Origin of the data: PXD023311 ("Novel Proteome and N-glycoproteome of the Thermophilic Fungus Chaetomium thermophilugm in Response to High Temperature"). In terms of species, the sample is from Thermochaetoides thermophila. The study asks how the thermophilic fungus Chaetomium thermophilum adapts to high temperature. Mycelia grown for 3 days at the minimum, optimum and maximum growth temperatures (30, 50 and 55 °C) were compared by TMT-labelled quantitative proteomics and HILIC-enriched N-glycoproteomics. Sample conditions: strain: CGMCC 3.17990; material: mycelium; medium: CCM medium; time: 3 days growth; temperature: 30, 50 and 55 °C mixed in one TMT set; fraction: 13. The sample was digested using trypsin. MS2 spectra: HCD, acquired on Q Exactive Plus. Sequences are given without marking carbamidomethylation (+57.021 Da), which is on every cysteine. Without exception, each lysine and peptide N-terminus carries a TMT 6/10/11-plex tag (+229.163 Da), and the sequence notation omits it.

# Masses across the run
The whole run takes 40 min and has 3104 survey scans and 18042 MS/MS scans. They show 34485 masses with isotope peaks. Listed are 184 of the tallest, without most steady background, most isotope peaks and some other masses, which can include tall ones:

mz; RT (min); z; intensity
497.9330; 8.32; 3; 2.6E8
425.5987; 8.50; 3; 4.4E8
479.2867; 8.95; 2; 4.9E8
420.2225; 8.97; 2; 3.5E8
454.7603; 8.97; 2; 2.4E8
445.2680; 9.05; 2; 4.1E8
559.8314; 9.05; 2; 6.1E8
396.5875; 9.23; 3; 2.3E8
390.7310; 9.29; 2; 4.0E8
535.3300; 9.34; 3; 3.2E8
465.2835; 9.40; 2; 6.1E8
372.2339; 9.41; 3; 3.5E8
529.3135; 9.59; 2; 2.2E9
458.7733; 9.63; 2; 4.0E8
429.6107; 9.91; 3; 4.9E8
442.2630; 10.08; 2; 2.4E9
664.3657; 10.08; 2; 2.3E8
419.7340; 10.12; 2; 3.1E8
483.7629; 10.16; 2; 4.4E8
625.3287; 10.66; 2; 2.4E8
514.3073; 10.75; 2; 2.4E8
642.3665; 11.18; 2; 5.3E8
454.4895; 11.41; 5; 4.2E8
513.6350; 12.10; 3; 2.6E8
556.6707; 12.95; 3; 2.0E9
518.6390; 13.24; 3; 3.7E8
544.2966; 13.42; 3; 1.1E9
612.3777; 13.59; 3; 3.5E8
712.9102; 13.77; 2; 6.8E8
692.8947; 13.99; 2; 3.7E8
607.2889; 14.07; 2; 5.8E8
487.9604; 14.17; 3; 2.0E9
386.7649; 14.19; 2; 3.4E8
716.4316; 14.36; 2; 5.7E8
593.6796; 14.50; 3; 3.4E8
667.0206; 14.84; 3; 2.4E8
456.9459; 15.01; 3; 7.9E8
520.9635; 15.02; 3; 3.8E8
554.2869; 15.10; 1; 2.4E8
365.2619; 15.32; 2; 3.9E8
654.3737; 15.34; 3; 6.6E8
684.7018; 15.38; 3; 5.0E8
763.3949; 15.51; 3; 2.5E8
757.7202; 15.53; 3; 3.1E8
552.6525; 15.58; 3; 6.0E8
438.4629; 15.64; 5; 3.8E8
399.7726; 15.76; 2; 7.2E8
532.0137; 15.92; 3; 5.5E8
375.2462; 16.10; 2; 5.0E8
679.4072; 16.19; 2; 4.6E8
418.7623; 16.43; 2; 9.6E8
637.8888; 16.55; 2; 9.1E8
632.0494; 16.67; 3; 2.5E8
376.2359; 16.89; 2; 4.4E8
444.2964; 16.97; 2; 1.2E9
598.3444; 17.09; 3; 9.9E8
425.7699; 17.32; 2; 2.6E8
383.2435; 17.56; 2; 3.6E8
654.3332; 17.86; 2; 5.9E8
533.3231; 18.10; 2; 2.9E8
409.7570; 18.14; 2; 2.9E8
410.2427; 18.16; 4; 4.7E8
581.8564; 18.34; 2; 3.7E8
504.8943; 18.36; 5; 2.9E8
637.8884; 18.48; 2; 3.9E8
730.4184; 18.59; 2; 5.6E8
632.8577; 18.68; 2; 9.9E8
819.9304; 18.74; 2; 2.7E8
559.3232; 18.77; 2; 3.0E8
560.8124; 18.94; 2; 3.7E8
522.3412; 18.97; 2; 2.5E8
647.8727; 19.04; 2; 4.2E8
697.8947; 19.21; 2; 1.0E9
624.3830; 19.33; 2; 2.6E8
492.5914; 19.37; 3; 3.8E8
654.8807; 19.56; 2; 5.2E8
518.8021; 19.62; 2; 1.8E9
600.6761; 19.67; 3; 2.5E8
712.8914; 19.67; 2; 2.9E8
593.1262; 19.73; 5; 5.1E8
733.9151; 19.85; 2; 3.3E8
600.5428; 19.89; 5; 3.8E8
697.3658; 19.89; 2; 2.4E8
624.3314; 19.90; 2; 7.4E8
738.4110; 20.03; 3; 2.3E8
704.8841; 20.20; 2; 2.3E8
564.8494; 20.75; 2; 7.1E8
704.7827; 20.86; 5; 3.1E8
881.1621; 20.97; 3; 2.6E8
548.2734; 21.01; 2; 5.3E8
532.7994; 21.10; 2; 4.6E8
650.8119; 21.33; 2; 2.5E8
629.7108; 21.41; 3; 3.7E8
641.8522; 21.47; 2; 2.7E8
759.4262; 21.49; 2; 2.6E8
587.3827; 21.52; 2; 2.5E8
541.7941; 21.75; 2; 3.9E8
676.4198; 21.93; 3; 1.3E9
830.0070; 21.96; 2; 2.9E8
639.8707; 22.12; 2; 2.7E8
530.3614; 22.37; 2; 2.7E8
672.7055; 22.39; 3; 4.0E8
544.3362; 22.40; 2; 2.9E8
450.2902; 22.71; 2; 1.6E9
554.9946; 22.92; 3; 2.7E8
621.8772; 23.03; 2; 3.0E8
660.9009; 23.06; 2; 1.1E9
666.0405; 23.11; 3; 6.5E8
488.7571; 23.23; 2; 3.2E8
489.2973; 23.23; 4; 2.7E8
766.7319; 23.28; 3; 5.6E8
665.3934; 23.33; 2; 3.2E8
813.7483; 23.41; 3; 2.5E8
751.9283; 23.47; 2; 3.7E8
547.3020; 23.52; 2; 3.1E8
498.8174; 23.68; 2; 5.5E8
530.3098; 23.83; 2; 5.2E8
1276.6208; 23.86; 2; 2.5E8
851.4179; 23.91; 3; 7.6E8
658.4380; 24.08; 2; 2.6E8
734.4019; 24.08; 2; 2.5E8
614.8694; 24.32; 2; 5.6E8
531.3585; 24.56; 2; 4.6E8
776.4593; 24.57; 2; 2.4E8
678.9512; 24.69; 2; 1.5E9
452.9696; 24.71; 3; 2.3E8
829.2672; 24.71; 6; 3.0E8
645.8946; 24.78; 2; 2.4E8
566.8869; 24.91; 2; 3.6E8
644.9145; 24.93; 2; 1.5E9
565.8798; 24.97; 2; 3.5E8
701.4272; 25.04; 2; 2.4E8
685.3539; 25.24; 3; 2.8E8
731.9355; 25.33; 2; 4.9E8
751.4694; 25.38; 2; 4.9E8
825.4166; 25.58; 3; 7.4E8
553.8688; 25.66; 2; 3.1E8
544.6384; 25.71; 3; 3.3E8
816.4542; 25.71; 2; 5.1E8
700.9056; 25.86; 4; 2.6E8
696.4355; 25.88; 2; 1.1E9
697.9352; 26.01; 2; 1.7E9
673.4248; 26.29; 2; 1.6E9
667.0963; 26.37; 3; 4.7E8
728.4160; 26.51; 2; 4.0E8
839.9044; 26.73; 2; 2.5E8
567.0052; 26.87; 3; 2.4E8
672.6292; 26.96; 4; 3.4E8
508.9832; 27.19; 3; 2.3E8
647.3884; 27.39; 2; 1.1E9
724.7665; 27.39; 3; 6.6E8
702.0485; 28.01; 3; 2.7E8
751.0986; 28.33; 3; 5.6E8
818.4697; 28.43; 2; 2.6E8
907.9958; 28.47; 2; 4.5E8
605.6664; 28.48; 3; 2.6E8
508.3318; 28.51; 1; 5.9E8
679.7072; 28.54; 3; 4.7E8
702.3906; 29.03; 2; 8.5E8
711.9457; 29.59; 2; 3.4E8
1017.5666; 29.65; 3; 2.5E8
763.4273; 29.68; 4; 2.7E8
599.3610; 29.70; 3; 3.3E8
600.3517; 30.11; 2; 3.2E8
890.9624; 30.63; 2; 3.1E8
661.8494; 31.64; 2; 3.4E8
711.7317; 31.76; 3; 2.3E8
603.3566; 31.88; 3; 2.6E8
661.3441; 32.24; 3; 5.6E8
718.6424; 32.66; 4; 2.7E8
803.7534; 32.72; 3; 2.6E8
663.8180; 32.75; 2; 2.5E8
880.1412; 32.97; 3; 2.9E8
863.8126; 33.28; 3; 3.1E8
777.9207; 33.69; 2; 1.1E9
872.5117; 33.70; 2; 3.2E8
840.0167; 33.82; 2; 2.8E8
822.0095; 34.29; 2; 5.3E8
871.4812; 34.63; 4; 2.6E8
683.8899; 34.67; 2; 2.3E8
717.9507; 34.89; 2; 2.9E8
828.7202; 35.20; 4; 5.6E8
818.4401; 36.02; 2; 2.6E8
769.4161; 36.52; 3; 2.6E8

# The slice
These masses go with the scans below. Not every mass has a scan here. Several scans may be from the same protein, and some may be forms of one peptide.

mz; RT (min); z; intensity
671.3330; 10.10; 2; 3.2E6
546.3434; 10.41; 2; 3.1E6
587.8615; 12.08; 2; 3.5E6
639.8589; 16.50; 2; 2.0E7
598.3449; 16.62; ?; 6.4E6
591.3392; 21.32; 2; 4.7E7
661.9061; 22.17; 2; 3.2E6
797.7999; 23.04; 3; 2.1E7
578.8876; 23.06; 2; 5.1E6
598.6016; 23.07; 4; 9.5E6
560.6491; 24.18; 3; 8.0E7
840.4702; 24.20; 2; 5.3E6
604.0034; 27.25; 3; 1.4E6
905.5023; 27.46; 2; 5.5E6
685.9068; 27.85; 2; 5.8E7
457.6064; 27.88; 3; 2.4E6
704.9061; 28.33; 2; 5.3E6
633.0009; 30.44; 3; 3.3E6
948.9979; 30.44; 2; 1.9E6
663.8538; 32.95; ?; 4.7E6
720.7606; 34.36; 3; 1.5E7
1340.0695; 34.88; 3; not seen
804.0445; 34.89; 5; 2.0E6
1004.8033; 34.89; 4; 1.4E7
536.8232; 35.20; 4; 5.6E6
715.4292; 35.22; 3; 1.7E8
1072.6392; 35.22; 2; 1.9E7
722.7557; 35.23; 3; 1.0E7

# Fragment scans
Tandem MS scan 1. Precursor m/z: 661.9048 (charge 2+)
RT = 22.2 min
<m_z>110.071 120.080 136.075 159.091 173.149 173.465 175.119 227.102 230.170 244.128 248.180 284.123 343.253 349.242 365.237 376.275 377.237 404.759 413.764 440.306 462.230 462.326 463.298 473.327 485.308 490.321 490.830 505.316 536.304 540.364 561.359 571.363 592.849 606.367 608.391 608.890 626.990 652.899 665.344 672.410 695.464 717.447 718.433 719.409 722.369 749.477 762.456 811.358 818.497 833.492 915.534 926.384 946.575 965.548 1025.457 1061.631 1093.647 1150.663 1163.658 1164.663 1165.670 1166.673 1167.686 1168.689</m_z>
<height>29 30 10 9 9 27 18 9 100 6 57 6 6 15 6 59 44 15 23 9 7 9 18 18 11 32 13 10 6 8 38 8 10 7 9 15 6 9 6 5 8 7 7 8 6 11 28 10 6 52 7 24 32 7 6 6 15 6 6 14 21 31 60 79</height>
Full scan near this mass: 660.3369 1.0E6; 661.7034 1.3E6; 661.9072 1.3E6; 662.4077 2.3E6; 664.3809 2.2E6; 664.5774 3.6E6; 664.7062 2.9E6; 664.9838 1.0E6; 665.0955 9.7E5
Best candidate: FIAVGTEK [0.99]
Protein: Amine oxidase (CTHT_0040270, G0S8T5, Chaetomium thermophilum)
Ions assigned:
376.275 → y(1)
505.316 → y(2)
606.367 → y(3)
762.456 → y(5)
833.492 → y(6)
946.575 → y(7)
377.237 → b(1)
490.321 → b(2)
561.359 → b(3)
717.447 → b(5)
818.497 → b(6)
349.242 → a(1)
462.326 → a(2)
652.899 → prec-H2O++
120.080 → F immonium
230.170 → intact tag

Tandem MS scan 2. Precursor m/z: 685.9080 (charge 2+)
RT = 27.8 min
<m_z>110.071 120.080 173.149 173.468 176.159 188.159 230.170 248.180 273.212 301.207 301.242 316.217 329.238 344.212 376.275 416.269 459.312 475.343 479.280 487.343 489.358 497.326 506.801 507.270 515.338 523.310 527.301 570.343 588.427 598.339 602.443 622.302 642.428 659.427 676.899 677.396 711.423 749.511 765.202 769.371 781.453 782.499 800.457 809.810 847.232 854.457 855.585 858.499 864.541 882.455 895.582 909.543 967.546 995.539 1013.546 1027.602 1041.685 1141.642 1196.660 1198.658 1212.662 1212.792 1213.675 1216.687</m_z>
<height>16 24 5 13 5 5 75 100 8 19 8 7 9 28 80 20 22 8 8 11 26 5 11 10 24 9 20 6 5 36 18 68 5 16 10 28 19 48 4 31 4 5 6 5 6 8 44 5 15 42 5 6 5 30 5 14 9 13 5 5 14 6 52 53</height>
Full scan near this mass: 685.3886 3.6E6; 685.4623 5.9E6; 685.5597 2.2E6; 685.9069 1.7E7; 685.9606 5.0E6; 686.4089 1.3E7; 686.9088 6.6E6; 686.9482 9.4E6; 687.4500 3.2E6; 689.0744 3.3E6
Best candidate: NYDFLIK [0.99]
Protein: GTP-binding protein (CTHT_0032610, G0S584, Chaetomium thermophilum)
Ions assigned:
376.275 → y(1)
489.358 → y(2)
602.443 → y(3)
749.511 → y(4)
864.541 → y(5)
1027.602 → y(6)
344.212 → b(1)
622.302 → b(3)
769.371 → b(4)
882.455 → b(5)
995.539 → b(6)
316.217 → a(1)
479.280 → a(2)
854.457 → a(5)
967.546 → a(6)
676.899 → prec-H2O++
677.396 → prec-NH3++
120.080 → F immonium
230.170 → intact tag

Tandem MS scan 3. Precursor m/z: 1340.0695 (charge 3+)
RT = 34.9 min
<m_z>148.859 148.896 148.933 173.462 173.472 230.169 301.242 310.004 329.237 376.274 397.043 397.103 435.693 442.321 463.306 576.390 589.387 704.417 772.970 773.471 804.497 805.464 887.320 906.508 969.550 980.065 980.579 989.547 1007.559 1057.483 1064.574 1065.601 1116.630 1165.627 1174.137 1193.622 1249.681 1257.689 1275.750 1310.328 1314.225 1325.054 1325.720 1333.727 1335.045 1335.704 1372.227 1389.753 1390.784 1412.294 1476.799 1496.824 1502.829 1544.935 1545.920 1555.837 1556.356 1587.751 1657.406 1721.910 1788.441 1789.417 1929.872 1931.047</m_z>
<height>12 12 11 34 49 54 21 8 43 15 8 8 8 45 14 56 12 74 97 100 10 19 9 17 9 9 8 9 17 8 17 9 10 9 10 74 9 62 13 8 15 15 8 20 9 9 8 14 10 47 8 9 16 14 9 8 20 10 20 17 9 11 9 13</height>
Best candidate: VLFDTTTGEPVLPANSGEVISDIRPIFNLDLSK isolated at M+2 [0.99]
Protein: Pyrroloquinoline quinone-dependent pyranose dehydrogenase beta-propeller domain-containing protein (CTHT_0064430, G0SEP0, Chaetomium thermophilum)
Ions assigned:
376.274 → y(1)
463.306 → y(2)
576.390 → y(3)
804.497 → y(5)
1065.601 → y(7)
1275.750 → y(9)
1544.935 → y(11)
772.970 → y(11)++
980.065 → y(15)++
1116.630 → y(18)++
1257.689 → y(21)++
1314.225 → y(22)++
1412.294 → y(24)++
1476.799 → y(25)++
1555.837 → y(27)++
329.237 → b(1)
442.321 → b(2)
589.387 → b(3)
704.417 → b(4)
805.464 → b(5)
906.508 → b(6)
1007.559 → b(7)
1064.574 → b(8)
1193.622 → b(9)
1389.753 → b(11)
1502.829 → b(12)
1496.824 → y(26)-NH3++
989.547 → b(7)-H2O
301.242 → a(1)
1165.627 → a(9)
1333.727 → prec-NH3+++
230.169 → intact tag
773.471 → y(11)++ iso1

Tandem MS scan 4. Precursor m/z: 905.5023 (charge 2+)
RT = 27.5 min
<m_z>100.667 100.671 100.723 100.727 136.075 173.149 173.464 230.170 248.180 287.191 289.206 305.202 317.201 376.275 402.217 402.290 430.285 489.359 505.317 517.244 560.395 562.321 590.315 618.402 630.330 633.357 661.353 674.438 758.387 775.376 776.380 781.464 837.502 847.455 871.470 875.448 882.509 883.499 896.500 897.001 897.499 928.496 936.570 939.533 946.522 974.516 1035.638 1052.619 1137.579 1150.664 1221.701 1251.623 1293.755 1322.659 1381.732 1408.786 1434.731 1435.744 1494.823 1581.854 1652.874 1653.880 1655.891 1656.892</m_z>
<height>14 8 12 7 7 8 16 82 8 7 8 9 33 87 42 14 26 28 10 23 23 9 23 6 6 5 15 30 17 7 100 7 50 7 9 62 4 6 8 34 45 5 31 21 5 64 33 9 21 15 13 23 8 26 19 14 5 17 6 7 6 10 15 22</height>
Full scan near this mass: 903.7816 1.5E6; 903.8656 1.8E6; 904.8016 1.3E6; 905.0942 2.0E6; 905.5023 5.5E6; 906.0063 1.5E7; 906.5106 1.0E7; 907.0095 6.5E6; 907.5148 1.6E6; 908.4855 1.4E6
Best candidate: GN[Deamidated]DLQIGTYLEK [0.99]
Protein: NADH-ubiquinone oxidoreductase 78 kDa subunit, mitochondrial (CTHT_0005960, G0RYA1, Chaetomium thermophilum)
Ions assigned:
376.275 → y(1)
505.317 → y(2)
618.402 → y(3)
781.464 → y(4)
882.509 → y(5)
939.533 → y(6)
1052.619 → y(7)
1293.755 → y(9)
1408.786 → y(10)
287.191 → b(1)
402.217 → b(2)
517.244 → b(3)
630.330 → b(4)
758.387 → b(5)
871.470 → b(6)
928.496 → b(7)
1434.731 → b(11)
896.500 → prec-H2O++
136.075 → Y immonium
230.170 → intact tag

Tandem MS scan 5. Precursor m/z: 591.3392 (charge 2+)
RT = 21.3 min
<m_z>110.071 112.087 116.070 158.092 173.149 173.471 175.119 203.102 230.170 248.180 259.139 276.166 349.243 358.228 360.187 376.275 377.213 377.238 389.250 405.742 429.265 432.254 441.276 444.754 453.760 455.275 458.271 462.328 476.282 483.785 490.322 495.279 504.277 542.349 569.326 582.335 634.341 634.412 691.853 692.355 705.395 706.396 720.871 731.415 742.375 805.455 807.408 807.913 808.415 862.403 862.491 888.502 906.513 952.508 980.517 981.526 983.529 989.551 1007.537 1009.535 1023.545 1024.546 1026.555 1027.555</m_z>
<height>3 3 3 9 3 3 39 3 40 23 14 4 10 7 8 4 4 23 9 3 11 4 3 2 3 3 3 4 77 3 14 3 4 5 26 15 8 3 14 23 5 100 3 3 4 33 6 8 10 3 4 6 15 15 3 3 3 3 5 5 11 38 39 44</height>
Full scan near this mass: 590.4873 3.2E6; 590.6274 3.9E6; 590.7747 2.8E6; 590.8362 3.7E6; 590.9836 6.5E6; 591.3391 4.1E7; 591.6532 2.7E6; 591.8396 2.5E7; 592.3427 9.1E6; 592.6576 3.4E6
Best candidate: FITDVTTR [0.99]
Protein: Large ribosomal subunit protein mL53 (CTHT_0054280, G0SBP2, Chaetomium thermophilum)
Ions assigned:
175.119 → y(1)
276.166 → y(2)
377.213 → y(3)
476.282 → y(4)
692.355 → y(6)
377.238 → b(1)
490.322 → b(2)
706.396 → b(4)
906.513 → b(6)
158.092 → y(1)-NH3
259.139 → y(2)-NH3
360.187 → y(3)-NH3
458.271 → y(4)-H2O
888.502 → b(6)-H2O
989.551 → b(7)-H2O
349.243 → a(1)
462.328 → a(2)
582.335 → prec-H2O++
203.102 → TT internal
112.087 → R-NH3 immonium
230.170 → intact tag

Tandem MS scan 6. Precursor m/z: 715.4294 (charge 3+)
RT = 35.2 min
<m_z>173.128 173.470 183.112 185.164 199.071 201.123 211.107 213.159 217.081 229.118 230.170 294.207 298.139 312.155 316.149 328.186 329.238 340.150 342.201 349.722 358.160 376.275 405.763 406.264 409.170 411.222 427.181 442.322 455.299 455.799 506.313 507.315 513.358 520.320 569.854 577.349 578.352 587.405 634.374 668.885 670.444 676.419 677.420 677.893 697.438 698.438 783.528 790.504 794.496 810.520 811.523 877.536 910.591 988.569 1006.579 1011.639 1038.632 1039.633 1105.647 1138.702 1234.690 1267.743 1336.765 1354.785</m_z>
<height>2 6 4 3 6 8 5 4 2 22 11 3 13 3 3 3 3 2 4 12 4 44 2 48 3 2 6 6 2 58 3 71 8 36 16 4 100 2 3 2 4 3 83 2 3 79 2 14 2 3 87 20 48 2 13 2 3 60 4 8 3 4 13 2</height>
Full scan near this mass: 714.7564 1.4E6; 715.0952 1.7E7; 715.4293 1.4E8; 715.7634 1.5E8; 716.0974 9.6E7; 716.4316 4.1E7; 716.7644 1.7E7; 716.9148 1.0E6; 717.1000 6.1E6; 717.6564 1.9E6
Best candidate: VIAGQLVEVESLVAMK [0.99]
Protein: NADH-ubiquinone oxidoreductase 78 kDa subunit, mitochondrial (CTHT_0005960, G0RYA1, Chaetomium thermophilum)
Ions assigned:
376.275 → y(1)
507.315 → y(2)
578.352 → y(3)
677.420 → y(4)
790.504 → y(5)
877.536 → y(6)
1006.579 → y(7)
1105.647 → y(8)
1234.690 → y(9)
329.238 → b(1)
442.322 → b(2)
513.358 → b(3)
698.438 → b(5)
811.523 → b(6)
910.591 → b(7)
1039.633 → b(8)
1138.702 → b(9)
1267.743 → b(10)
1354.785 → b(11)
988.569 → y(7)-H2O
794.496 → b(6)-NH3
1336.765 → b(11)-H2O
670.444 → a(5)
783.528 → a(6)
1011.639 → a(8)
173.128 → SL-CO internal
183.112 → SL-H2O internal
185.164 → LV-CO internal
199.071 → ES-H2O internal
201.123 → SL internal
211.107 → VE-H2O internal
213.159 → LV internal
217.081 → ES internal
229.118 → VE internal
298.139 → VES-H2O internal
316.149 → VES internal
328.186 → VEV internal
340.150 → EVE-H2O internal
342.201 → LVE internal
358.160 → EVE internal
230.170 → intact tag

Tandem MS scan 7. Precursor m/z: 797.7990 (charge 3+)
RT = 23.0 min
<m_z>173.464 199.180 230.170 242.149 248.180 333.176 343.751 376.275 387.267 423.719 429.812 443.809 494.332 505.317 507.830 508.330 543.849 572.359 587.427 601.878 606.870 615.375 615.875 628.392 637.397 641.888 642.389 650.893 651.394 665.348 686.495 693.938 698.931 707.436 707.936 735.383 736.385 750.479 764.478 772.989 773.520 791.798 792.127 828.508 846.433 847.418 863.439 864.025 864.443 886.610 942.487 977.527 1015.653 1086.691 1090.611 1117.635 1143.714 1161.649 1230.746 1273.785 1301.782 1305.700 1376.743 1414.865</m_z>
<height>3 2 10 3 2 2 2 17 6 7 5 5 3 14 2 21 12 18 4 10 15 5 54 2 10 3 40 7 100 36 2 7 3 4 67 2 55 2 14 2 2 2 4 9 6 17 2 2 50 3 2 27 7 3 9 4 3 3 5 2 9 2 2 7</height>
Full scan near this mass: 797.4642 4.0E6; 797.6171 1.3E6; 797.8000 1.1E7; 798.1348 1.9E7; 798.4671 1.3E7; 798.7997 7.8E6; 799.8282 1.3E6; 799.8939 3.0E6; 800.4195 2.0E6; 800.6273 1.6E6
Best candidate: KVSIEAGSALIQACEK [0.99]
Protein: NADH-ubiquinone oxidoreductase 78 kDa subunit, mitochondrial (CTHT_0005960, G0RYA1, Chaetomium thermophilum)
Ions assigned:
376.275 → y(1)
505.317 → y(2)
665.348 → y(3)
333.176 → y(3)++
736.385 → y(4)
864.443 → y(5)
977.527 → y(6)
1090.611 → y(7)
1161.649 → y(8)
1305.700 → y(10)
1376.743 → y(11)
587.427 → b(1)
686.495 → b(2)
343.751 → b(2)++
773.520 → b(3)
387.267 → b(3)++
886.610 → b(4)
443.809 → b(4)++
1015.653 → b(5)
508.330 → b(5)++
1086.691 → b(6)
543.849 → b(6)++
1143.714 → b(7)
572.359 → b(7)++
1230.746 → b(8)
615.875 → b(8)++
1301.782 → b(9)
651.394 → b(9)++
1414.865 → b(10)
707.936 → b(10)++
764.478 → b(11)++
828.508 → b(12)++
864.025 → b(13)++
846.433 → y(5)-H2O
847.418 → y(5)-NH3
423.719 → y(5)-H2O++
606.870 → b(8)-H2O++
642.389 → b(9)-H2O++
698.931 → b(10)-H2O++
1273.785 → a(9)
791.798 → prec-H2O+++
792.127 → prec-NH3+++
242.149 → IQ internal
230.170 → intact tag

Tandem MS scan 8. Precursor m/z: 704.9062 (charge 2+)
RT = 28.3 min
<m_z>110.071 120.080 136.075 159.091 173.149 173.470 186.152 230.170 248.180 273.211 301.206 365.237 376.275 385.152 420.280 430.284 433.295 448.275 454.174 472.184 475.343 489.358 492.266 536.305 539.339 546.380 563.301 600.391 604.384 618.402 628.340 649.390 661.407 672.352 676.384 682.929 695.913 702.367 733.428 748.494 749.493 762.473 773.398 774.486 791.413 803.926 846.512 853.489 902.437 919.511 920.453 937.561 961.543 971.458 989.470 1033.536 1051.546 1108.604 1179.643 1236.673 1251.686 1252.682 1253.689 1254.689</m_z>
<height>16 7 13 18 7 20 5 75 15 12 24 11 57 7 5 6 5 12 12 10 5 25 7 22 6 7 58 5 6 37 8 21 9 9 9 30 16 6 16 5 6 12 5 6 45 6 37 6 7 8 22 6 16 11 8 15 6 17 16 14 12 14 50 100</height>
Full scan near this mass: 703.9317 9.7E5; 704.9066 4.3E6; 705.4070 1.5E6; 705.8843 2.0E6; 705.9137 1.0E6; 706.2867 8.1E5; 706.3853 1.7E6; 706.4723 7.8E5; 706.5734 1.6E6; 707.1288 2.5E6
Best candidate: AFDLDELK [0.99]
Protein: Pyrroloquinoline quinone-dependent pyranose dehydrogenase beta-propeller domain-containing protein (CTHT_0064430, G0SEP0, Chaetomium thermophilum)
Ions assigned:
376.275 → y(1)
489.358 → y(2)
618.402 → y(3)
733.428 → y(4)
846.512 → y(5)
961.543 → y(6)
1108.604 → y(7)
301.206 → b(1)
448.275 → b(2)
563.301 → b(3)
676.384 → b(4)
791.413 → b(5)
920.453 → b(6)
1033.536 → b(7)
600.391 → y(3)-H2O
773.398 → b(5)-H2O
902.437 → b(6)-H2O
273.211 → a(1)
420.280 → a(2)
120.080 → F immonium
230.170 → intact tag

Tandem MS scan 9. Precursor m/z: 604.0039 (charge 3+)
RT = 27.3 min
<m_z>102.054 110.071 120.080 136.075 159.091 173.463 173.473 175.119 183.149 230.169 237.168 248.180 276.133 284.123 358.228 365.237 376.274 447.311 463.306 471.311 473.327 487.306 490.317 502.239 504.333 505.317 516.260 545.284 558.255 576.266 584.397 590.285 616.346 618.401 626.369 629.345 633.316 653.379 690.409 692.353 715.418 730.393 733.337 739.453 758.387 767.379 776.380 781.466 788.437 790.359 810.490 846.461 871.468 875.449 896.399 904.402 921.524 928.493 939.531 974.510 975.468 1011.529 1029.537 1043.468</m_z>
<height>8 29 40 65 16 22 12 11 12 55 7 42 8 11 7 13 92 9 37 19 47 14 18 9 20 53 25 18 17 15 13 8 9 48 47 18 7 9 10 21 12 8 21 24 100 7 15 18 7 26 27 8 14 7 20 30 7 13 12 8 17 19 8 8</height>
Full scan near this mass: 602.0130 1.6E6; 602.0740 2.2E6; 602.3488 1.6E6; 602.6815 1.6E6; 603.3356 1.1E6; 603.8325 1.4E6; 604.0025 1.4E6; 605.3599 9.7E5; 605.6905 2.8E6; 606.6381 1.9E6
Same neutral mass as scan 4, in a different charge state and at about the same time. A modification may sit on another residue here, which would move the fragments between the two sites. The peaks in common include that scan's b(5), b(6), b(7), y(1), y(2), y(3), y(4) and y(6).
Best candidate: GNDLQ[Deamidated]IGTYLEK [0.99]
Protein: NADH-ubiquinone oxidoreductase 78 kDa subunit, mitochondrial (CTHT_0005960, G0RYA1, Chaetomium thermophilum)
Ions assigned:
376.274 → y(1)
505.317 → y(2)
618.401 → y(3)
781.466 → y(4)
939.531 → y(6)
516.260 → b(3)
629.345 → b(4)
758.387 → b(5)
871.468 → b(6)
928.493 → b(7)
1029.537 → b(8)
487.306 → y(2)-H2O
921.524 → y(6)-H2O
1011.529 → b(8)-H2O
730.393 → a(5)
102.054 → E immonium
136.075 → Y immonium
230.169 → intact tag

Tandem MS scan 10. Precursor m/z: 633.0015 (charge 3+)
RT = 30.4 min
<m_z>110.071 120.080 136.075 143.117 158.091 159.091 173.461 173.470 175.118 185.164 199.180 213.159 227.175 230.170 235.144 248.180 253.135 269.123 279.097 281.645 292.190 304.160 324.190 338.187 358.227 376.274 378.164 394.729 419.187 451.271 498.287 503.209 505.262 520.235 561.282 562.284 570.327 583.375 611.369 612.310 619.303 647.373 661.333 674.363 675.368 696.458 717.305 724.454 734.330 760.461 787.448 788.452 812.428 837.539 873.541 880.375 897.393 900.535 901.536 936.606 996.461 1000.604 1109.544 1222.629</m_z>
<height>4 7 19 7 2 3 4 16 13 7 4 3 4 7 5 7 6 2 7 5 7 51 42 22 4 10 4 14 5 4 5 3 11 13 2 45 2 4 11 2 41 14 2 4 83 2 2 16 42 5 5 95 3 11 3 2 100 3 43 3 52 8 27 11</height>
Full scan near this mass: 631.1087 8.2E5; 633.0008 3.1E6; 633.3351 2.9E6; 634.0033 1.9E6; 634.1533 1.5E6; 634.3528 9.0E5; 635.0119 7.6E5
Best candidate: GAM[Oxidation]GILLVYDVTDER [0.99]
Protein: GTP-binding protein (CTHT_0032610, G0S584, Chaetomium thermophilum)
Ions assigned:
175.118 → y(1)
304.160 → y(2)
419.187 → y(3)
520.235 → y(4)
619.303 → y(5)
734.330 → y(6)
897.393 → y(7)
996.461 → y(8)
1109.544 → y(9)
1222.629 → y(10)
358.227 → b(2)
505.262 → b(3)
562.284 → b(4)
675.368 → b(5)
788.452 → b(6)
901.536 → b(7)
1000.604 → b(8)
158.091 → y(1)-NH3
503.209 → y(4)-NH3
717.305 → y(6)-NH3
498.287 → b(4)-CH4SO
611.369 → b(5)-CH4SO
724.454 → b(6)-CH4SO
837.539 → b(7)-CH4SO
936.606 → b(8)-CH4SO
647.373 → a(5)
760.461 → a(6)
873.541 → a(7)
185.164 → LV-CO internal
199.180 → IL-CO internal
213.159 → LV internal
227.175 → IL internal
279.097 → YD internal
378.164 → VYD internal
136.075 → Y immonium
230.170 → intact tag

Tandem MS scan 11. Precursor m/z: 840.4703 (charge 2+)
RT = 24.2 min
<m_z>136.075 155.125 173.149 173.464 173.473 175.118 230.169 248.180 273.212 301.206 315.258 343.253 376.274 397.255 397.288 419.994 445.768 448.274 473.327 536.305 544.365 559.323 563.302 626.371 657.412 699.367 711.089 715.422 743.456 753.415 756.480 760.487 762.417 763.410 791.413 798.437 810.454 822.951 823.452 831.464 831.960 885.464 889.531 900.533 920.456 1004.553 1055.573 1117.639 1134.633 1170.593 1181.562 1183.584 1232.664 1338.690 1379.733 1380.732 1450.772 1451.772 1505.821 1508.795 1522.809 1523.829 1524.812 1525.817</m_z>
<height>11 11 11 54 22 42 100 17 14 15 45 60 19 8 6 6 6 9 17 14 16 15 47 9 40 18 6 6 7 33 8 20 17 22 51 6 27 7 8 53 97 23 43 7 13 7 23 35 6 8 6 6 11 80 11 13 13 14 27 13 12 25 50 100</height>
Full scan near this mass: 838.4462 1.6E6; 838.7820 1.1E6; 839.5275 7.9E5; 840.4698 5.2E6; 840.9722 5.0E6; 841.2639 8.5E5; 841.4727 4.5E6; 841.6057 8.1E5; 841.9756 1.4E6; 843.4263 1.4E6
Relative to scan 8, the neutral mass is about 271.13 Da heavier. Recurring here: that scan's b(1), b(2), b(3), b(5) and b(6). Shifted by that mass: that scan's y(2) to 760.487 (y(4) here), y(3) to 889.531 (y(5) here), y(4) to 1004.553 (y(6) here), y(5) to 1117.639 (y(7) here), y(6) to 1232.664 (y(8) here).
Best candidate: AFDLDELKDR [0.99]
Protein: Pyrroloquinoline quinone-dependent pyranose dehydrogenase beta-propeller domain-containing protein (CTHT_0064430, G0SEP0, Chaetomium thermophilum)
Ions assigned:
175.118 → y(1)
760.487 → y(4)
889.531 → y(5)
1004.553 → y(6)
1117.639 → y(7)
559.323 → y(7)++
1232.664 → y(8)
1379.733 → y(9)
301.206 → b(1)
448.274 → b(2)
563.302 → b(3)
791.413 → b(5)
920.456 → b(6)
1505.821 → b(9)
753.415 → b(9)++
743.456 → y(4)-NH3
273.212 → a(1)
831.464 → prec-H2O++
831.960 → prec-NH3++
715.422 → DELK internal
230.169 → intact tag
1380.732 → y(9) iso1

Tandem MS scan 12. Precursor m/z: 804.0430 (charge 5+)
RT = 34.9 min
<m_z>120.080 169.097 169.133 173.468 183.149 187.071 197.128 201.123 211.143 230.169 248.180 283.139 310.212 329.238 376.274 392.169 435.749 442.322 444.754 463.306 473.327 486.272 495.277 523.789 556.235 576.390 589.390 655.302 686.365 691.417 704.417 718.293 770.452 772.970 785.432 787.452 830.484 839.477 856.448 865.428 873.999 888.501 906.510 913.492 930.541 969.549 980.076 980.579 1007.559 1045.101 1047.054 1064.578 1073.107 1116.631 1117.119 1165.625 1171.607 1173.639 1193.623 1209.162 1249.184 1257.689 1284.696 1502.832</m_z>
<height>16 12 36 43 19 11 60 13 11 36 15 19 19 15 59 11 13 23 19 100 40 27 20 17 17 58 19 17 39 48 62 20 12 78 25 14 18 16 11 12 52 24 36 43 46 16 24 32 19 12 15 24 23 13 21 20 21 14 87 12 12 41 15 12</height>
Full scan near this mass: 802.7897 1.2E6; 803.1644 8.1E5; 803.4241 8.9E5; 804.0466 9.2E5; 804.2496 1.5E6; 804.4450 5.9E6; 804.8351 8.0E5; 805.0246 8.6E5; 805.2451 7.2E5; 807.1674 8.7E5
Best candidate: VLFDTTTGEPVLPANSGEVISDIRPIFNLDLSK [0.99]
Protein: Pyrroloquinoline quinone-dependent pyranose dehydrogenase beta-propeller domain-containing protein (CTHT_0064430, G0SEP0, Chaetomium thermophilum)
Ions assigned:
376.274 → y(1)
463.306 → y(2)
576.390 → y(3)
691.417 → y(4)
772.970 → y(11)++
830.484 → y(12)++
873.999 → y(13)++
930.541 → y(14)++
980.076 → y(15)++
1073.107 → y(17)++
1116.631 → y(18)++
1173.639 → y(19)++
1209.162 → y(20)++
1257.689 → y(21)++
686.365 → y(30)^5
329.238 → b(1)
442.322 → b(2)
589.390 → b(3)
704.417 → b(4)
906.510 → b(6)
1007.559 → b(7)
1064.578 → b(8)
1193.623 → b(9)
1502.832 → b(12)
1249.184 → y(21)-NH3++
787.452 → b(5)-H2O
888.501 → b(6)-H2O
1165.625 → a(9)
169.097 → PA internal
169.133 → PV-CO internal
183.149 → LP-CO internal
187.071 → GE internal
197.128 → PV internal
201.123 → IS internal
211.143 → LP internal
283.139 → PAN internal
310.212 → PVL internal
556.235 → PANSGE internal
120.080 → F immonium
230.169 → intact tag
980.579 → y(15)++ iso1

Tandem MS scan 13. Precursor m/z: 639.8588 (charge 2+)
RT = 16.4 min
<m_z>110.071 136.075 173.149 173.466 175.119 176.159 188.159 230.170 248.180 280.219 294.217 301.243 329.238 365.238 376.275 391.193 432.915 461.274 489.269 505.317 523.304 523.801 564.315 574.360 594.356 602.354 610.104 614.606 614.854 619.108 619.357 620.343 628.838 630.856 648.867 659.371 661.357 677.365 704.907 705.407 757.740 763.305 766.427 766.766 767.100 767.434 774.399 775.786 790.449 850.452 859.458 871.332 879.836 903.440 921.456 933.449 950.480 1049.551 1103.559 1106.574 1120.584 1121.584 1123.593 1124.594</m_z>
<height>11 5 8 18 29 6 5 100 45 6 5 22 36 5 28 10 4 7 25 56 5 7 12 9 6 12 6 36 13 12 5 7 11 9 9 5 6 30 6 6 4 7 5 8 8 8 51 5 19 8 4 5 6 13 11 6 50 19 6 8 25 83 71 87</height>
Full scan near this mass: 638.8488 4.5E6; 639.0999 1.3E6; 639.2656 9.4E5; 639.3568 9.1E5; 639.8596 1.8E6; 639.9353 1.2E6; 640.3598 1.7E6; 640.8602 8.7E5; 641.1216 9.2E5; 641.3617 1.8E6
Best candidate: VCLGDEK [0.99]
Protein: Large ribosomal subunit protein uL10 (CTHT_0025680, G0S616, Chaetomium thermophilum)
Ions assigned:
376.275 → y(1)
505.317 → y(2)
620.343 → y(3)
677.365 → y(4)
790.449 → y(5)
950.480 → y(6)
329.238 → b(1)
489.269 → b(2)
602.354 → b(3)
659.371 → b(4)
774.399 → b(5)
903.440 → b(6)
933.449 → y(6)-NH3
301.243 → a(1)
461.274 → a(2)
574.360 → a(3)
630.856 → prec-H2O++
230.170 → intact tag

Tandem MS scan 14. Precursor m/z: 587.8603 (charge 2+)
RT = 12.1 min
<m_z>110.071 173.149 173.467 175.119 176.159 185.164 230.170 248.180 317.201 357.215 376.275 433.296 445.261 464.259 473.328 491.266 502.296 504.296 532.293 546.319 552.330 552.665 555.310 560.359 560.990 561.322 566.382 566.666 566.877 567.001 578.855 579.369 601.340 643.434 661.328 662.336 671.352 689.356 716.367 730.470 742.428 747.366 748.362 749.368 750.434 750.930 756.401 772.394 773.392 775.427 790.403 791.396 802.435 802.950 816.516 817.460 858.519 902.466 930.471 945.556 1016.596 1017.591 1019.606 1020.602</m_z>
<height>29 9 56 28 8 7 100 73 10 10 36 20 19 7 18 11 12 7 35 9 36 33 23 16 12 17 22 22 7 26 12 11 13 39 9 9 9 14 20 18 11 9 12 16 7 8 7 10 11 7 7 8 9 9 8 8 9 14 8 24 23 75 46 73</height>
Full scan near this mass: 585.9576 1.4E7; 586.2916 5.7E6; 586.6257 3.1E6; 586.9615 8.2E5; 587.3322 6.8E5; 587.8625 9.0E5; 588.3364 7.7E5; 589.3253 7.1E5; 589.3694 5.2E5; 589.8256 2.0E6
Best candidate: SQSPIGK [0.99]
Protein: Putative nuclear fusion protein (CTHT_0053160, G0SDV8, Chaetomium thermophilum)
Ions assigned:
376.275 → y(1)
433.296 → y(2)
643.434 → y(4)
730.470 → y(5)
858.519 → y(6)
317.201 → b(1)
445.261 → b(2)
532.293 → b(3)
742.428 → b(5)
504.296 → a(3)
578.855 → prec-H2O++
230.170 → intact tag

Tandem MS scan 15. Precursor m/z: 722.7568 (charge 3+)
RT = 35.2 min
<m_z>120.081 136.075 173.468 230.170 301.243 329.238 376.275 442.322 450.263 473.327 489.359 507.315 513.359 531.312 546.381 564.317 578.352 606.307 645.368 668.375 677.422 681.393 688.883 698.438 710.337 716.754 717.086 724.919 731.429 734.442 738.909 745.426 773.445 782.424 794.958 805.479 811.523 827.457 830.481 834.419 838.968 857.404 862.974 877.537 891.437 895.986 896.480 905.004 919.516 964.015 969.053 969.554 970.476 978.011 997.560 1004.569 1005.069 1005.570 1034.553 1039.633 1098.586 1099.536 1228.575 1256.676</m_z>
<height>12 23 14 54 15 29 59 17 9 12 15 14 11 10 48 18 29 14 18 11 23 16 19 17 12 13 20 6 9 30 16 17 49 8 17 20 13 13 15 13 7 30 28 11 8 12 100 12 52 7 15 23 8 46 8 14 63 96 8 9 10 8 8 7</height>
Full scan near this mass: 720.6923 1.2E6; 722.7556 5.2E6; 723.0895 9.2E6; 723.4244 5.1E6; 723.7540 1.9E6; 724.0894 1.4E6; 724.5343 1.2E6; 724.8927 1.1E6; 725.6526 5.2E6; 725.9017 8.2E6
Compared with scan 6, this peptide measures about 21.98 Da heavier. Shared peaks include that scan's b(5), b(6), b(8), y(1), y(2), y(3), y(4) and y(6). Moved by the same mass: scan 6's y(9) to 1256.676.
Best candidate: VIAGQLVEVESLVAMK plus a sodium ion in place of a proton (+21.982 Da), site not determined [0.90]
Protein: NADH-ubiquinone oxidoreductase 78 kDa subunit, mitochondrial (CTHT_0005960, G0RYA1, Chaetomium thermophilum)
Ions assigned:
376.275 → y(1)
507.315 → y(2)
578.352 → y(3)
677.422 → y(4)
877.537 → y(6)
564.317 → y(8)++
1256.676 → y(9)
827.457 → y(13)++
862.974 → y(14)++
919.516 → y(15)++
329.238 → b(1)
442.322 → b(2)
513.359 → b(3)
698.438 → b(5)
811.523 → b(6)
1039.633 → b(8)
301.243 → a(1)
716.754 → prec-H2O+++
717.086 → prec-NH3+++
230.170 → intact tag

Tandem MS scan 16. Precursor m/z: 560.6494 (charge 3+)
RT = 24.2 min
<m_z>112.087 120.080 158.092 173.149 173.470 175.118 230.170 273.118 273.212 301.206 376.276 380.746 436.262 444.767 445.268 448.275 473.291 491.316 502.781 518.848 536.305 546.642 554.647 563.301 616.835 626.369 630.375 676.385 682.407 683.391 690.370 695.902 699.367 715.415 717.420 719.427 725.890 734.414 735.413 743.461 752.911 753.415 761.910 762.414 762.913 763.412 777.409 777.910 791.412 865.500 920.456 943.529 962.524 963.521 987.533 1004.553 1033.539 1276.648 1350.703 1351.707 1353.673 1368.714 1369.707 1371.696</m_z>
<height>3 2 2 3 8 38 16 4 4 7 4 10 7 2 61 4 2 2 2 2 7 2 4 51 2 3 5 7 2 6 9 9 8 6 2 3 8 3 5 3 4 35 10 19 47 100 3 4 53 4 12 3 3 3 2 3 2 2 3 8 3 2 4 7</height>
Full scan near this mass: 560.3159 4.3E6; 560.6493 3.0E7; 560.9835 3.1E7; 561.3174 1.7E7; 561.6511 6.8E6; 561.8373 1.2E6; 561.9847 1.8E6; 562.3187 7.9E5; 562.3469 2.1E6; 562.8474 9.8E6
Same neutral mass as scan 11, in a different charge state and at about the same time. Shared peaks include that scan's b(1), b(2), b(3), b(5), b(6), b(9)++, y(1) and y(6).
Best candidate: AFDLDELKDR [0.99]
Protein: Pyrroloquinoline quinone-dependent pyranose dehydrogenase beta-propeller domain-containing protein (CTHT_0064430, G0SEP0, Chaetomium thermophilum)
Ions assigned:
175.118 → y(1)
380.746 → y(4)++
445.268 → y(5)++
1004.553 → y(6)
502.781 → y(6)++
616.835 → y(8)++
690.370 → y(9)++
301.206 → b(1)
448.275 → b(2)
563.301 → b(3)
676.385 → b(4)
791.412 → b(5)
920.456 → b(6)
1033.539 → b(7)
695.902 → b(8)++
753.415 → b(9)++
158.092 → y(1)-NH3
273.118 → y(2)-NH3
630.375 → y(3)-NH3
743.461 → y(4)-NH3
436.262 → y(5)-H2O++
987.533 → y(6)-NH3
273.212 → a(1)
763.412 → a(5)
554.647 → prec-H2O+++
473.291 → KD internal
715.415 → DELK internal
112.087 → R-NH3 immonium
120.080 → F immonium
230.170 → intact tag

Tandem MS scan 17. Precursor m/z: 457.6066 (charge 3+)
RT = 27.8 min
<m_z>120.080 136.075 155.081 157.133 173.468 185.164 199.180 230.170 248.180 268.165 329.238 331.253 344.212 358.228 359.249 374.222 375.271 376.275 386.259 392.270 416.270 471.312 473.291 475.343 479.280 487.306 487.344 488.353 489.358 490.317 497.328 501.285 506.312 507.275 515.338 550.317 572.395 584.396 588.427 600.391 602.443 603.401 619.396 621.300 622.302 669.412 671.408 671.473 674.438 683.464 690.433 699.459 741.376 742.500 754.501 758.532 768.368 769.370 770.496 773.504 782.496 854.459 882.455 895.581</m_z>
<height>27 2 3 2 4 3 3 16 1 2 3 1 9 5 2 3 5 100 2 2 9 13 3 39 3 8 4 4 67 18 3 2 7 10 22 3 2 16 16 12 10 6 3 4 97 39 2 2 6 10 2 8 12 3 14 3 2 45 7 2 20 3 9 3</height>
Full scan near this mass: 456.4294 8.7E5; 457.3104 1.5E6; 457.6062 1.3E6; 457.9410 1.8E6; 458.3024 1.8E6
The same neutral mass as scan 2, in a different charge state and at about the same time. Recurring here: scan 2's b(1), b(3), b(4), b(5), y(1), y(2) and y(3).
Best candidate: NYDFLIK [0.99]
Protein: GTP-binding protein (CTHT_0032610, G0S584, Chaetomium thermophilum)
Ions assigned:
376.275 → y(1)
489.358 → y(2)
602.443 → y(3)
344.212 → b(1)
507.275 → b(2)
622.302 → b(3)
769.370 → b(4)
882.455 → b(5)
359.249 → y(1)-NH3
479.280 → a(2)
741.376 → a(4)
854.459 → a(5)
120.080 → F immonium
136.075 → Y immonium
230.170 → intact tag

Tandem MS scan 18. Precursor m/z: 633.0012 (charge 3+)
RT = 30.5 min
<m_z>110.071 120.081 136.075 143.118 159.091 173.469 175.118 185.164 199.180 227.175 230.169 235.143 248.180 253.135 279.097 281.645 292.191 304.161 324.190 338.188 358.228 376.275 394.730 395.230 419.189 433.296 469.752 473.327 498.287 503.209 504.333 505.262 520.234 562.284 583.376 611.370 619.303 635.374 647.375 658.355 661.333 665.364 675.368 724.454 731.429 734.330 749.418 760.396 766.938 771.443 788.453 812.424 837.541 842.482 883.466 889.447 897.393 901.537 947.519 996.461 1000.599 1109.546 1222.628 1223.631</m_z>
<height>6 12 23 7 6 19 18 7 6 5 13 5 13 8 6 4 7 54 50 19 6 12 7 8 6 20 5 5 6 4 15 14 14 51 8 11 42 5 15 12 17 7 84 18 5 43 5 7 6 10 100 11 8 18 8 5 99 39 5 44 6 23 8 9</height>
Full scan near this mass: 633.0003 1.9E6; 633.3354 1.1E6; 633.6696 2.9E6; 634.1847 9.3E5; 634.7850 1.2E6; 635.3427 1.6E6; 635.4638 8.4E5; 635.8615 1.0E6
Same precursor as scan 10 and at about the same time. The peaks in common include that scan's y(3), y(4), y(5), y(6), y(7), y(8), y(9) and y(10).
Best candidate: GAM[Oxidation]GILLVYDVTDER [0.99]
Protein: GTP-binding protein (CTHT_0032610, G0S584, Chaetomium thermophilum)
Ions assigned:
175.118 → y(1)
304.161 → y(2)
419.189 → y(3)
520.234 → y(4)
619.303 → y(5)
734.330 → y(6)
897.393 → y(7)
996.461 → y(8)
1109.546 → y(9)
1222.628 → y(10)
358.228 → b(2)
505.262 → b(3)
562.284 → b(4)
675.368 → b(5)
788.453 → b(6)
901.537 → b(7)
1000.599 → b(8)
503.209 → y(4)-NH3
498.287 → b(4)-CH4SO
611.370 → b(5)-CH4SO
724.454 → b(6)-CH4SO
837.541 → b(7)-CH4SO
647.375 → a(5)
199.180 → IL-CO internal
227.175 → IL internal
279.097 → YD internal
136.075 → Y immonium
230.169 → intact tag
1223.631 → y(10) iso1

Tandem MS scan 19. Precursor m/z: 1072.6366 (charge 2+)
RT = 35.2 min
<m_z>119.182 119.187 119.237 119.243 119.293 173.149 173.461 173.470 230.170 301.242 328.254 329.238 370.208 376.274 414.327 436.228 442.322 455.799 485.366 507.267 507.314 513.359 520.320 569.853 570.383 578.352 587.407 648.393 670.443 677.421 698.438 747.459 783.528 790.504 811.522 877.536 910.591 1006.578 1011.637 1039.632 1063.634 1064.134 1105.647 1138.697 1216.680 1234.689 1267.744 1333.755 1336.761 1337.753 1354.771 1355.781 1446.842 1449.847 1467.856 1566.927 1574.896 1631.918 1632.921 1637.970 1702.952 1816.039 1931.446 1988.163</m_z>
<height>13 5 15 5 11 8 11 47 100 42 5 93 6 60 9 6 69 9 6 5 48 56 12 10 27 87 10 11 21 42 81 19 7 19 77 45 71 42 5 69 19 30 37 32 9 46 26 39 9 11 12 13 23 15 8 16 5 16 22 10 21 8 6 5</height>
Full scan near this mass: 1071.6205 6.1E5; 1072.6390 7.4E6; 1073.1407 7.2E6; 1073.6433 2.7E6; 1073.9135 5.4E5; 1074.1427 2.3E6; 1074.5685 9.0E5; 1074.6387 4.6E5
The same neutral mass as scan 6, in a different charge state and at about the same time. The peaks in common include scan 6's y(2), y(3), y(4), y(5), y(6), y(7), y(8) and y(9).
Best candidate: VIAGQLVEVESLVAMK [0.99]
Protein: NADH-ubiquinone oxidoreductase 78 kDa subunit, mitochondrial (CTHT_0005960, G0RYA1, Chaetomium thermophilum)
Ions assigned:
376.274 → y(1)
507.314 → y(2)
578.352 → y(3)
677.421 → y(4)
790.504 → y(5)
877.536 → y(6)
1006.578 → y(7)
1105.647 → y(8)
1234.689 → y(9)
1333.755 → y(10)
1446.842 → y(11)
1574.896 → y(12)
1631.918 → y(13)
1702.952 → y(14)
1816.039 → y(15)
329.238 → b(1)
442.322 → b(2)
513.359 → b(3)
570.383 → b(4)
698.438 → b(5)
811.522 → b(6)
910.591 → b(7)
1039.632 → b(8)
1138.697 → b(9)
1267.744 → b(10)
1354.771 → b(11)
1467.856 → b(12)
1566.927 → b(13)
1637.970 → b(14)
1216.680 → y(9)-H2O
1336.761 → b(11)-H2O
1337.753 → b(11)-NH3
1449.847 → b(12)-H2O
301.242 → a(1)
414.327 → a(2)
485.366 → a(3)
670.443 → a(5)
783.528 → a(6)
1011.637 → a(8)
1063.634 → prec-H2O++
1064.134 → prec-NH3++
370.208 → IAGQ internal
230.170 → intact tag
1355.781 → b(11) iso1
1632.921 → y(13) iso1

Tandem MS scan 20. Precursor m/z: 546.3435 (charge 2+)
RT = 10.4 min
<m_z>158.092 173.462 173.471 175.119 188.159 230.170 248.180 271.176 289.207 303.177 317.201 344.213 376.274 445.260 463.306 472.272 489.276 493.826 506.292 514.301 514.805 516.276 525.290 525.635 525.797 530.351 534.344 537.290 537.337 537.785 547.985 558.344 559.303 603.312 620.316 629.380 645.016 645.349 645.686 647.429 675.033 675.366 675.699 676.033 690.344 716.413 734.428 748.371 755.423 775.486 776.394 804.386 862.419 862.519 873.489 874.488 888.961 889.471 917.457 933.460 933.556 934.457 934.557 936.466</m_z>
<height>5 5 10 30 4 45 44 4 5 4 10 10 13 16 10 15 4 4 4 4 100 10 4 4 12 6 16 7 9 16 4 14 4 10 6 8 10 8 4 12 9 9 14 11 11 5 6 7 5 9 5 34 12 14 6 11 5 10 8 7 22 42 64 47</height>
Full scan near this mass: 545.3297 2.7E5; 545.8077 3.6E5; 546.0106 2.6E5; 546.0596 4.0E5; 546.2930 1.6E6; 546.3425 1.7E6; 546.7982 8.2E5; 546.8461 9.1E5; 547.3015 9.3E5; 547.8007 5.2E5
Best candidate: ASGIASK [0.20]; else SAGIASK [0.05]
Protein: Putative nuclear fusion protein (CTHT_0053160, G0SDV8, Chaetomium thermophilum), if the peptide is right
Ions assigned, taking the likeliest candidate:
376.274 → y(1)
463.306 → y(2)
534.344 → y(3)
647.429 → y(4)
445.260 → b(3)
558.344 → b(4)
629.380 → b(5)
716.413 → b(6)
344.213 → y(5)-NH3++
530.351 → a(4)
537.337 → prec-H2O++
230.170 → intact tag
Probably mixed in: NQMSNLR [z=2] - y(1) 175.119, b(2) 472.272, y(4) 489.276, b(3) 603.312, y(5) 620.316, b(4) 690.344, y(6) 748.371, b(5) 804.386

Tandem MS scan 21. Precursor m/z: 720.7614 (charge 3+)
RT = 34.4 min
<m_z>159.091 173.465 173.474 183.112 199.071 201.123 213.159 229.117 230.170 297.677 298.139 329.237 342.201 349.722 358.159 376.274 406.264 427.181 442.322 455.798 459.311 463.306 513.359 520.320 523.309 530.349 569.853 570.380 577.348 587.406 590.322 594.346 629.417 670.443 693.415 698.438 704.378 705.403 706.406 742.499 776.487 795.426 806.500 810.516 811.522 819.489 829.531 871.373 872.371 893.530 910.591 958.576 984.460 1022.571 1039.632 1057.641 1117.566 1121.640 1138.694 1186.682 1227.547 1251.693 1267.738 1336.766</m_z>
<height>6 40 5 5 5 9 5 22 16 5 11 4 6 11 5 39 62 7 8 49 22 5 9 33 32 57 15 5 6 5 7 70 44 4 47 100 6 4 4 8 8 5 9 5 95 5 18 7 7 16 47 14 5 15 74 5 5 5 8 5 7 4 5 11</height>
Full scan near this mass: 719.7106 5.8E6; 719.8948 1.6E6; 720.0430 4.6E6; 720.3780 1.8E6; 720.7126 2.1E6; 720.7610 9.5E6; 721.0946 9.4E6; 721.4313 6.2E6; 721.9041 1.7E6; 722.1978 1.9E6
Against scan 6, the neutral mass is about 16.00 Da heavier. Shared peaks include that scan's b(3), b(5), b(6), b(7), b(8), b(9), b(10) and y(1). Moved by the same mass: scan 6's y(2) to 523.309, y(3) to 594.346, y(4) to 693.415, y(5) to 806.500, y(6) to 893.530.
Best candidate: VIAGQLVEVESLVAM[Oxidation]K [0.99]
Protein: NADH-ubiquinone oxidoreductase 78 kDa subunit, mitochondrial (CTHT_0005960, G0RYA1, Chaetomium thermophilum)
Ions assigned:
376.274 → y(1)
523.309 → y(2)
594.346 → y(3)
297.677 → y(3)++
693.415 → y(4)
806.500 → y(5)
893.530 → y(6)
1022.571 → y(7)
1121.640 → y(8)
329.237 → b(1)
442.322 → b(2)
513.359 → b(3)
570.380 → b(4)
698.438 → b(5)
811.522 → b(6)
910.591 → b(7)
1039.632 → b(8)
1138.694 → b(9)
1267.738 → b(10)
459.311 → y(2)-CH4SO
530.349 → y(3)-CH4SO
629.417 → y(4)-CH4SO
742.499 → y(5)-CH4SO
829.531 → y(6)-CH4SO
958.576 → y(7)-CH4SO
1057.641 → y(8)-CH4SO
1186.682 → y(9)-CH4SO
1336.766 → b(11)-H2O
670.443 → a(5)
183.112 → SL-H2O internal
201.123 → SL internal
213.159 → LV internal
229.117 → VE internal
342.201 → LVE internal
358.159 → EVE internal
230.170 → intact tag

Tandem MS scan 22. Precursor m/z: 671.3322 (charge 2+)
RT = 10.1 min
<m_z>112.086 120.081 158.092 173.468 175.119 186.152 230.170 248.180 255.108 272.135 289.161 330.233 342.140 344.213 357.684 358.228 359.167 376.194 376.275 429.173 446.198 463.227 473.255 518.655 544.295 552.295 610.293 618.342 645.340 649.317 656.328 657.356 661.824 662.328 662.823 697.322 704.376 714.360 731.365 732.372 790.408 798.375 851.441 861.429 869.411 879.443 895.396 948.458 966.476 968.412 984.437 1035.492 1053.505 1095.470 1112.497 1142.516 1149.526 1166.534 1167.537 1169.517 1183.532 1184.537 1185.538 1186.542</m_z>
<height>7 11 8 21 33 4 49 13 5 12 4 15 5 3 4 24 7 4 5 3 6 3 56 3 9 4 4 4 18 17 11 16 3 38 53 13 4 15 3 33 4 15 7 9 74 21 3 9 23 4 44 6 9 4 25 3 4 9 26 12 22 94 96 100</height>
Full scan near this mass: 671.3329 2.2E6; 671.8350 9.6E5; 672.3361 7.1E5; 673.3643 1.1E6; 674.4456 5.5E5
Best candidate: QDATSFSSNR [0.99]
Protein: Putative nuclear fusion protein (CTHT_0053160, G0SDV8, Chaetomium thermophilum)
Ions assigned:
175.119 → y(1)
289.161 → y(2)
376.194 → y(3)
463.227 → y(4)
610.293 → y(5)
697.322 → y(6)
798.375 → y(7)
869.411 → y(8)
984.437 → y(9)
358.228 → b(1)
473.255 → b(2)
544.295 → b(3)
645.340 → b(4)
732.372 → b(5)
879.443 → b(6)
966.476 → b(7)
1053.505 → b(8)
1167.537 → b(9)
158.092 → y(1)-NH3
272.135 → y(2)-NH3
359.167 → y(3)-NH3
446.198 → y(4)-NH3
714.360 → b(5)-H2O
861.429 → b(6)-H2O
948.458 → b(7)-H2O
1035.492 → b(8)-H2O
1149.526 → b(9)-H2O
330.233 → a(1)
704.376 → a(5)
851.441 → a(6)
662.328 → prec-H2O++
662.823 → prec-NH3++
112.086 → R-NH3 immonium
120.081 → F immonium
230.170 → intact tag

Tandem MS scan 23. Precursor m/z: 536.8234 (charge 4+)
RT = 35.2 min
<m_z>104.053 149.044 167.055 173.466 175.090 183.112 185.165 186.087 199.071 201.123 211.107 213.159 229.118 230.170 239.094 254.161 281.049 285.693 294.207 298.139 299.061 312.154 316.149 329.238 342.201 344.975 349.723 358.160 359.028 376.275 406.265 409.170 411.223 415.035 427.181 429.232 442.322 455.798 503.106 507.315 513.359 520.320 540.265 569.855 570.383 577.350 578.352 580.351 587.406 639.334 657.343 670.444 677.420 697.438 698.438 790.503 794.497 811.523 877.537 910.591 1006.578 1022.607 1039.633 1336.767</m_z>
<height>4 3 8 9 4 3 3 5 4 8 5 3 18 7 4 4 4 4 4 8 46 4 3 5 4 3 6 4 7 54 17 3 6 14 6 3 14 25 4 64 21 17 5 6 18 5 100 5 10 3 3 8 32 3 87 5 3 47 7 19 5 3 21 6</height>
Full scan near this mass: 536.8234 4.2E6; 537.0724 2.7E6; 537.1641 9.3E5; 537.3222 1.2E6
Same neutral mass as scan 6, at another charge and at about the same time. Shared peaks include scan 6's b(8), y(1), y(2), y(3), y(4), y(5), y(6) and y(7).
Best candidate: VIAGQLVEVESLVAMK [0.99]
Protein: NADH-ubiquinone oxidoreductase 78 kDa subunit, mitochondrial (CTHT_0005960, G0RYA1, Chaetomium thermophilum)
Ions assigned:
376.275 → y(1)
507.315 → y(2)
254.161 → y(2)++
578.352 → y(3)
677.420 → y(4)
790.503 → y(5)
877.537 → y(6)
1006.578 → y(7)
329.238 → b(1)
442.322 → b(2)
513.359 → b(3)
570.383 → b(4)
698.438 → b(5)
811.523 → b(6)
910.591 → b(7)
1039.633 → b(8)
794.497 → b(6)-NH3
1022.607 → b(8)-NH3
1336.767 → b(11)-H2O
670.444 → a(5)
183.112 → SL-H2O internal
185.165 → LV-CO internal
186.087 → GQ internal
201.123 → SL internal
211.107 → VE-H2O internal
213.159 → LV internal
229.118 → VE internal
298.139 → VES-H2O internal
316.149 → VES internal
342.201 → LVE internal
358.160 → EVE internal
429.232 → VESL internal
104.053 → M immonium
230.170 → intact tag

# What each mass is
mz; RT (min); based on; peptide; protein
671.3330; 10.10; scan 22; QDATSFSSNR; Putative nuclear fusion protein (G0SDV8)
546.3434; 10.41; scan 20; ASGIASK (only a guess); Putative nuclear fusion protein (G0SDV8), if the peptide is right
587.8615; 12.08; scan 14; SQSPIGK; Putative nuclear fusion protein (G0SDV8)
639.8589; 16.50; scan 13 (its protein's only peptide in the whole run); VCLGDEK; CTHT_0025680 (rests on one peptide)
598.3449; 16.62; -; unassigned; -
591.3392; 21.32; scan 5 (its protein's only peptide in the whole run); FITDVTTR; Large ribosomal subunit protein mL53 (G0SBP2) (rests on one peptide)
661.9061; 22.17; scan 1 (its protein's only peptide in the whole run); FIAVGTEK; Amine oxidase (G0S8T5) (rests on one peptide)
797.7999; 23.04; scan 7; KVSIEAGSALIQACEK; NADH-ubiquinone oxidoreductase 78 kDa subunit, mitochondrial (G0RYA1)
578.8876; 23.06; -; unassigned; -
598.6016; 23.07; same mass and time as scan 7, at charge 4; KVSIEAGSALIQACEK; NADH-ubiquinone oxidoreductase 78 kDa subunit, mitochondrial (G0RYA1)
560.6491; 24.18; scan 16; AFDLDELKDR; Pyrroloquinoline quinone-dependent pyranose dehydrogenase beta-propeller domain-containing protein (G0SEP0)
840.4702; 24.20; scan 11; AFDLDELKDR; Pyrroloquinoline quinone-dependent pyranose dehydrogenase beta-propeller domain-containing protein (G0SEP0)
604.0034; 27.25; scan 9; GNDLQ[Deamidated]IGTYLEK; NADH-ubiquinone oxidoreductase 78 kDa subunit, mitochondrial (G0RYA1)
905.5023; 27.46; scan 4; GN[Deamidated]DLQIGTYLEK; NADH-ubiquinone oxidoreductase 78 kDa subunit, mitochondrial (G0RYA1)
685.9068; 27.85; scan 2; NYDFLIK; GTP-binding protein (G0S584)
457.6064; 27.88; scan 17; NYDFLIK; GTP-binding protein (G0S584)
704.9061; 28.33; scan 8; AFDLDELK; Pyrroloquinoline quinone-dependent pyranose dehydrogenase beta-propeller domain-containing protein (G0SEP0)
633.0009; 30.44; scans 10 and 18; GAM[Oxidation]GILLVYDVTDER; GTP-binding protein (G0S584)
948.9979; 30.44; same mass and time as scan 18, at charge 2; GAM[Oxidation]GILLVYDVTDER; GTP-binding protein (G0S584)
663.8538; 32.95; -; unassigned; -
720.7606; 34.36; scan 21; VIAGQLVEVESLVAM[Oxidation]K; NADH-ubiquinone oxidoreductase 78 kDa subunit, mitochondrial (G0RYA1)
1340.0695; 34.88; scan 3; VLFDTTTGEPVLPANSGEVISDIRPIFNLDLSK isolated at M+2; Pyrroloquinoline quinone-dependent pyranose dehydrogenase beta-propeller domain-containing protein (G0SEP0)
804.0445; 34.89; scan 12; VLFDTTTGEPVLPANSGEVISDIRPIFNLDLSK; Pyrroloquinoline quinone-dependent pyranose dehydrogenase beta-propeller domain-containing protein (G0SEP0)
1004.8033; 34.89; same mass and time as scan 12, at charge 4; VLFDTTTGEPVLPANSGEVISDIRPIFNLDLSK; Pyrroloquinoline quinone-dependent pyranose dehydrogenase beta-propeller domain-containing protein (G0SEP0)
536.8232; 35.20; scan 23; VIAGQLVEVESLVAMK; NADH-ubiquinone oxidoreductase 78 kDa subunit, mitochondrial (G0RYA1)
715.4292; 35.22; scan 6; VIAGQLVEVESLVAMK; NADH-ubiquinone oxidoreductase 78 kDa subunit, mitochondrial (G0RYA1)
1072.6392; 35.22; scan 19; VIAGQLVEVESLVAMK; NADH-ubiquinone oxidoreductase 78 kDa subunit, mitochondrial (G0RYA1)
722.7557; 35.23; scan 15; VIAGQLVEVESLVAMK with a sodium ion in place of a proton (+21.982 Da) (unlocalised); NADH-ubiquinone oxidoreductase 78 kDa subunit, mitochondrial (G0RYA1)

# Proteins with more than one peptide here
- Scans 2, 10, 17 and 18: 2 peptides of GTP-binding protein (CTHT_0032610, G0S584, Chaetomium thermophilum). These scans cover residues 7-13 and 83-97 of its 174 residues.
- Scans 3, 8, 11, 12 and 16: 3 peptides of Pyrroloquinoline quinone-dependent pyranose dehydrogenase beta-propeller domain-containing protein (CTHT_0064430, G0SEP0, Chaetomium thermophilum). These scans cover residues 189-198 and 362-394 of its 467 residues.
- Scans 4, 6, 7, 9, 15, 19, 21 and 23: 3 peptides of NADH-ubiquinone oxidoreductase 78 kDa subunit, mitochondrial (CTHT_0005960, G0RYA1, Chaetomium thermophilum). These scans cover residues 49-64, 213-224 and 353-368 of its 750 residues.
- Scans 14 and 22: 2 peptides of Putative nuclear fusion protein (CTHT_0053160, G0SDV8, Chaetomium thermophilum). These scans cover residues 296-302 and 810-819 of its 925 residues. Scan 20 may belong here too.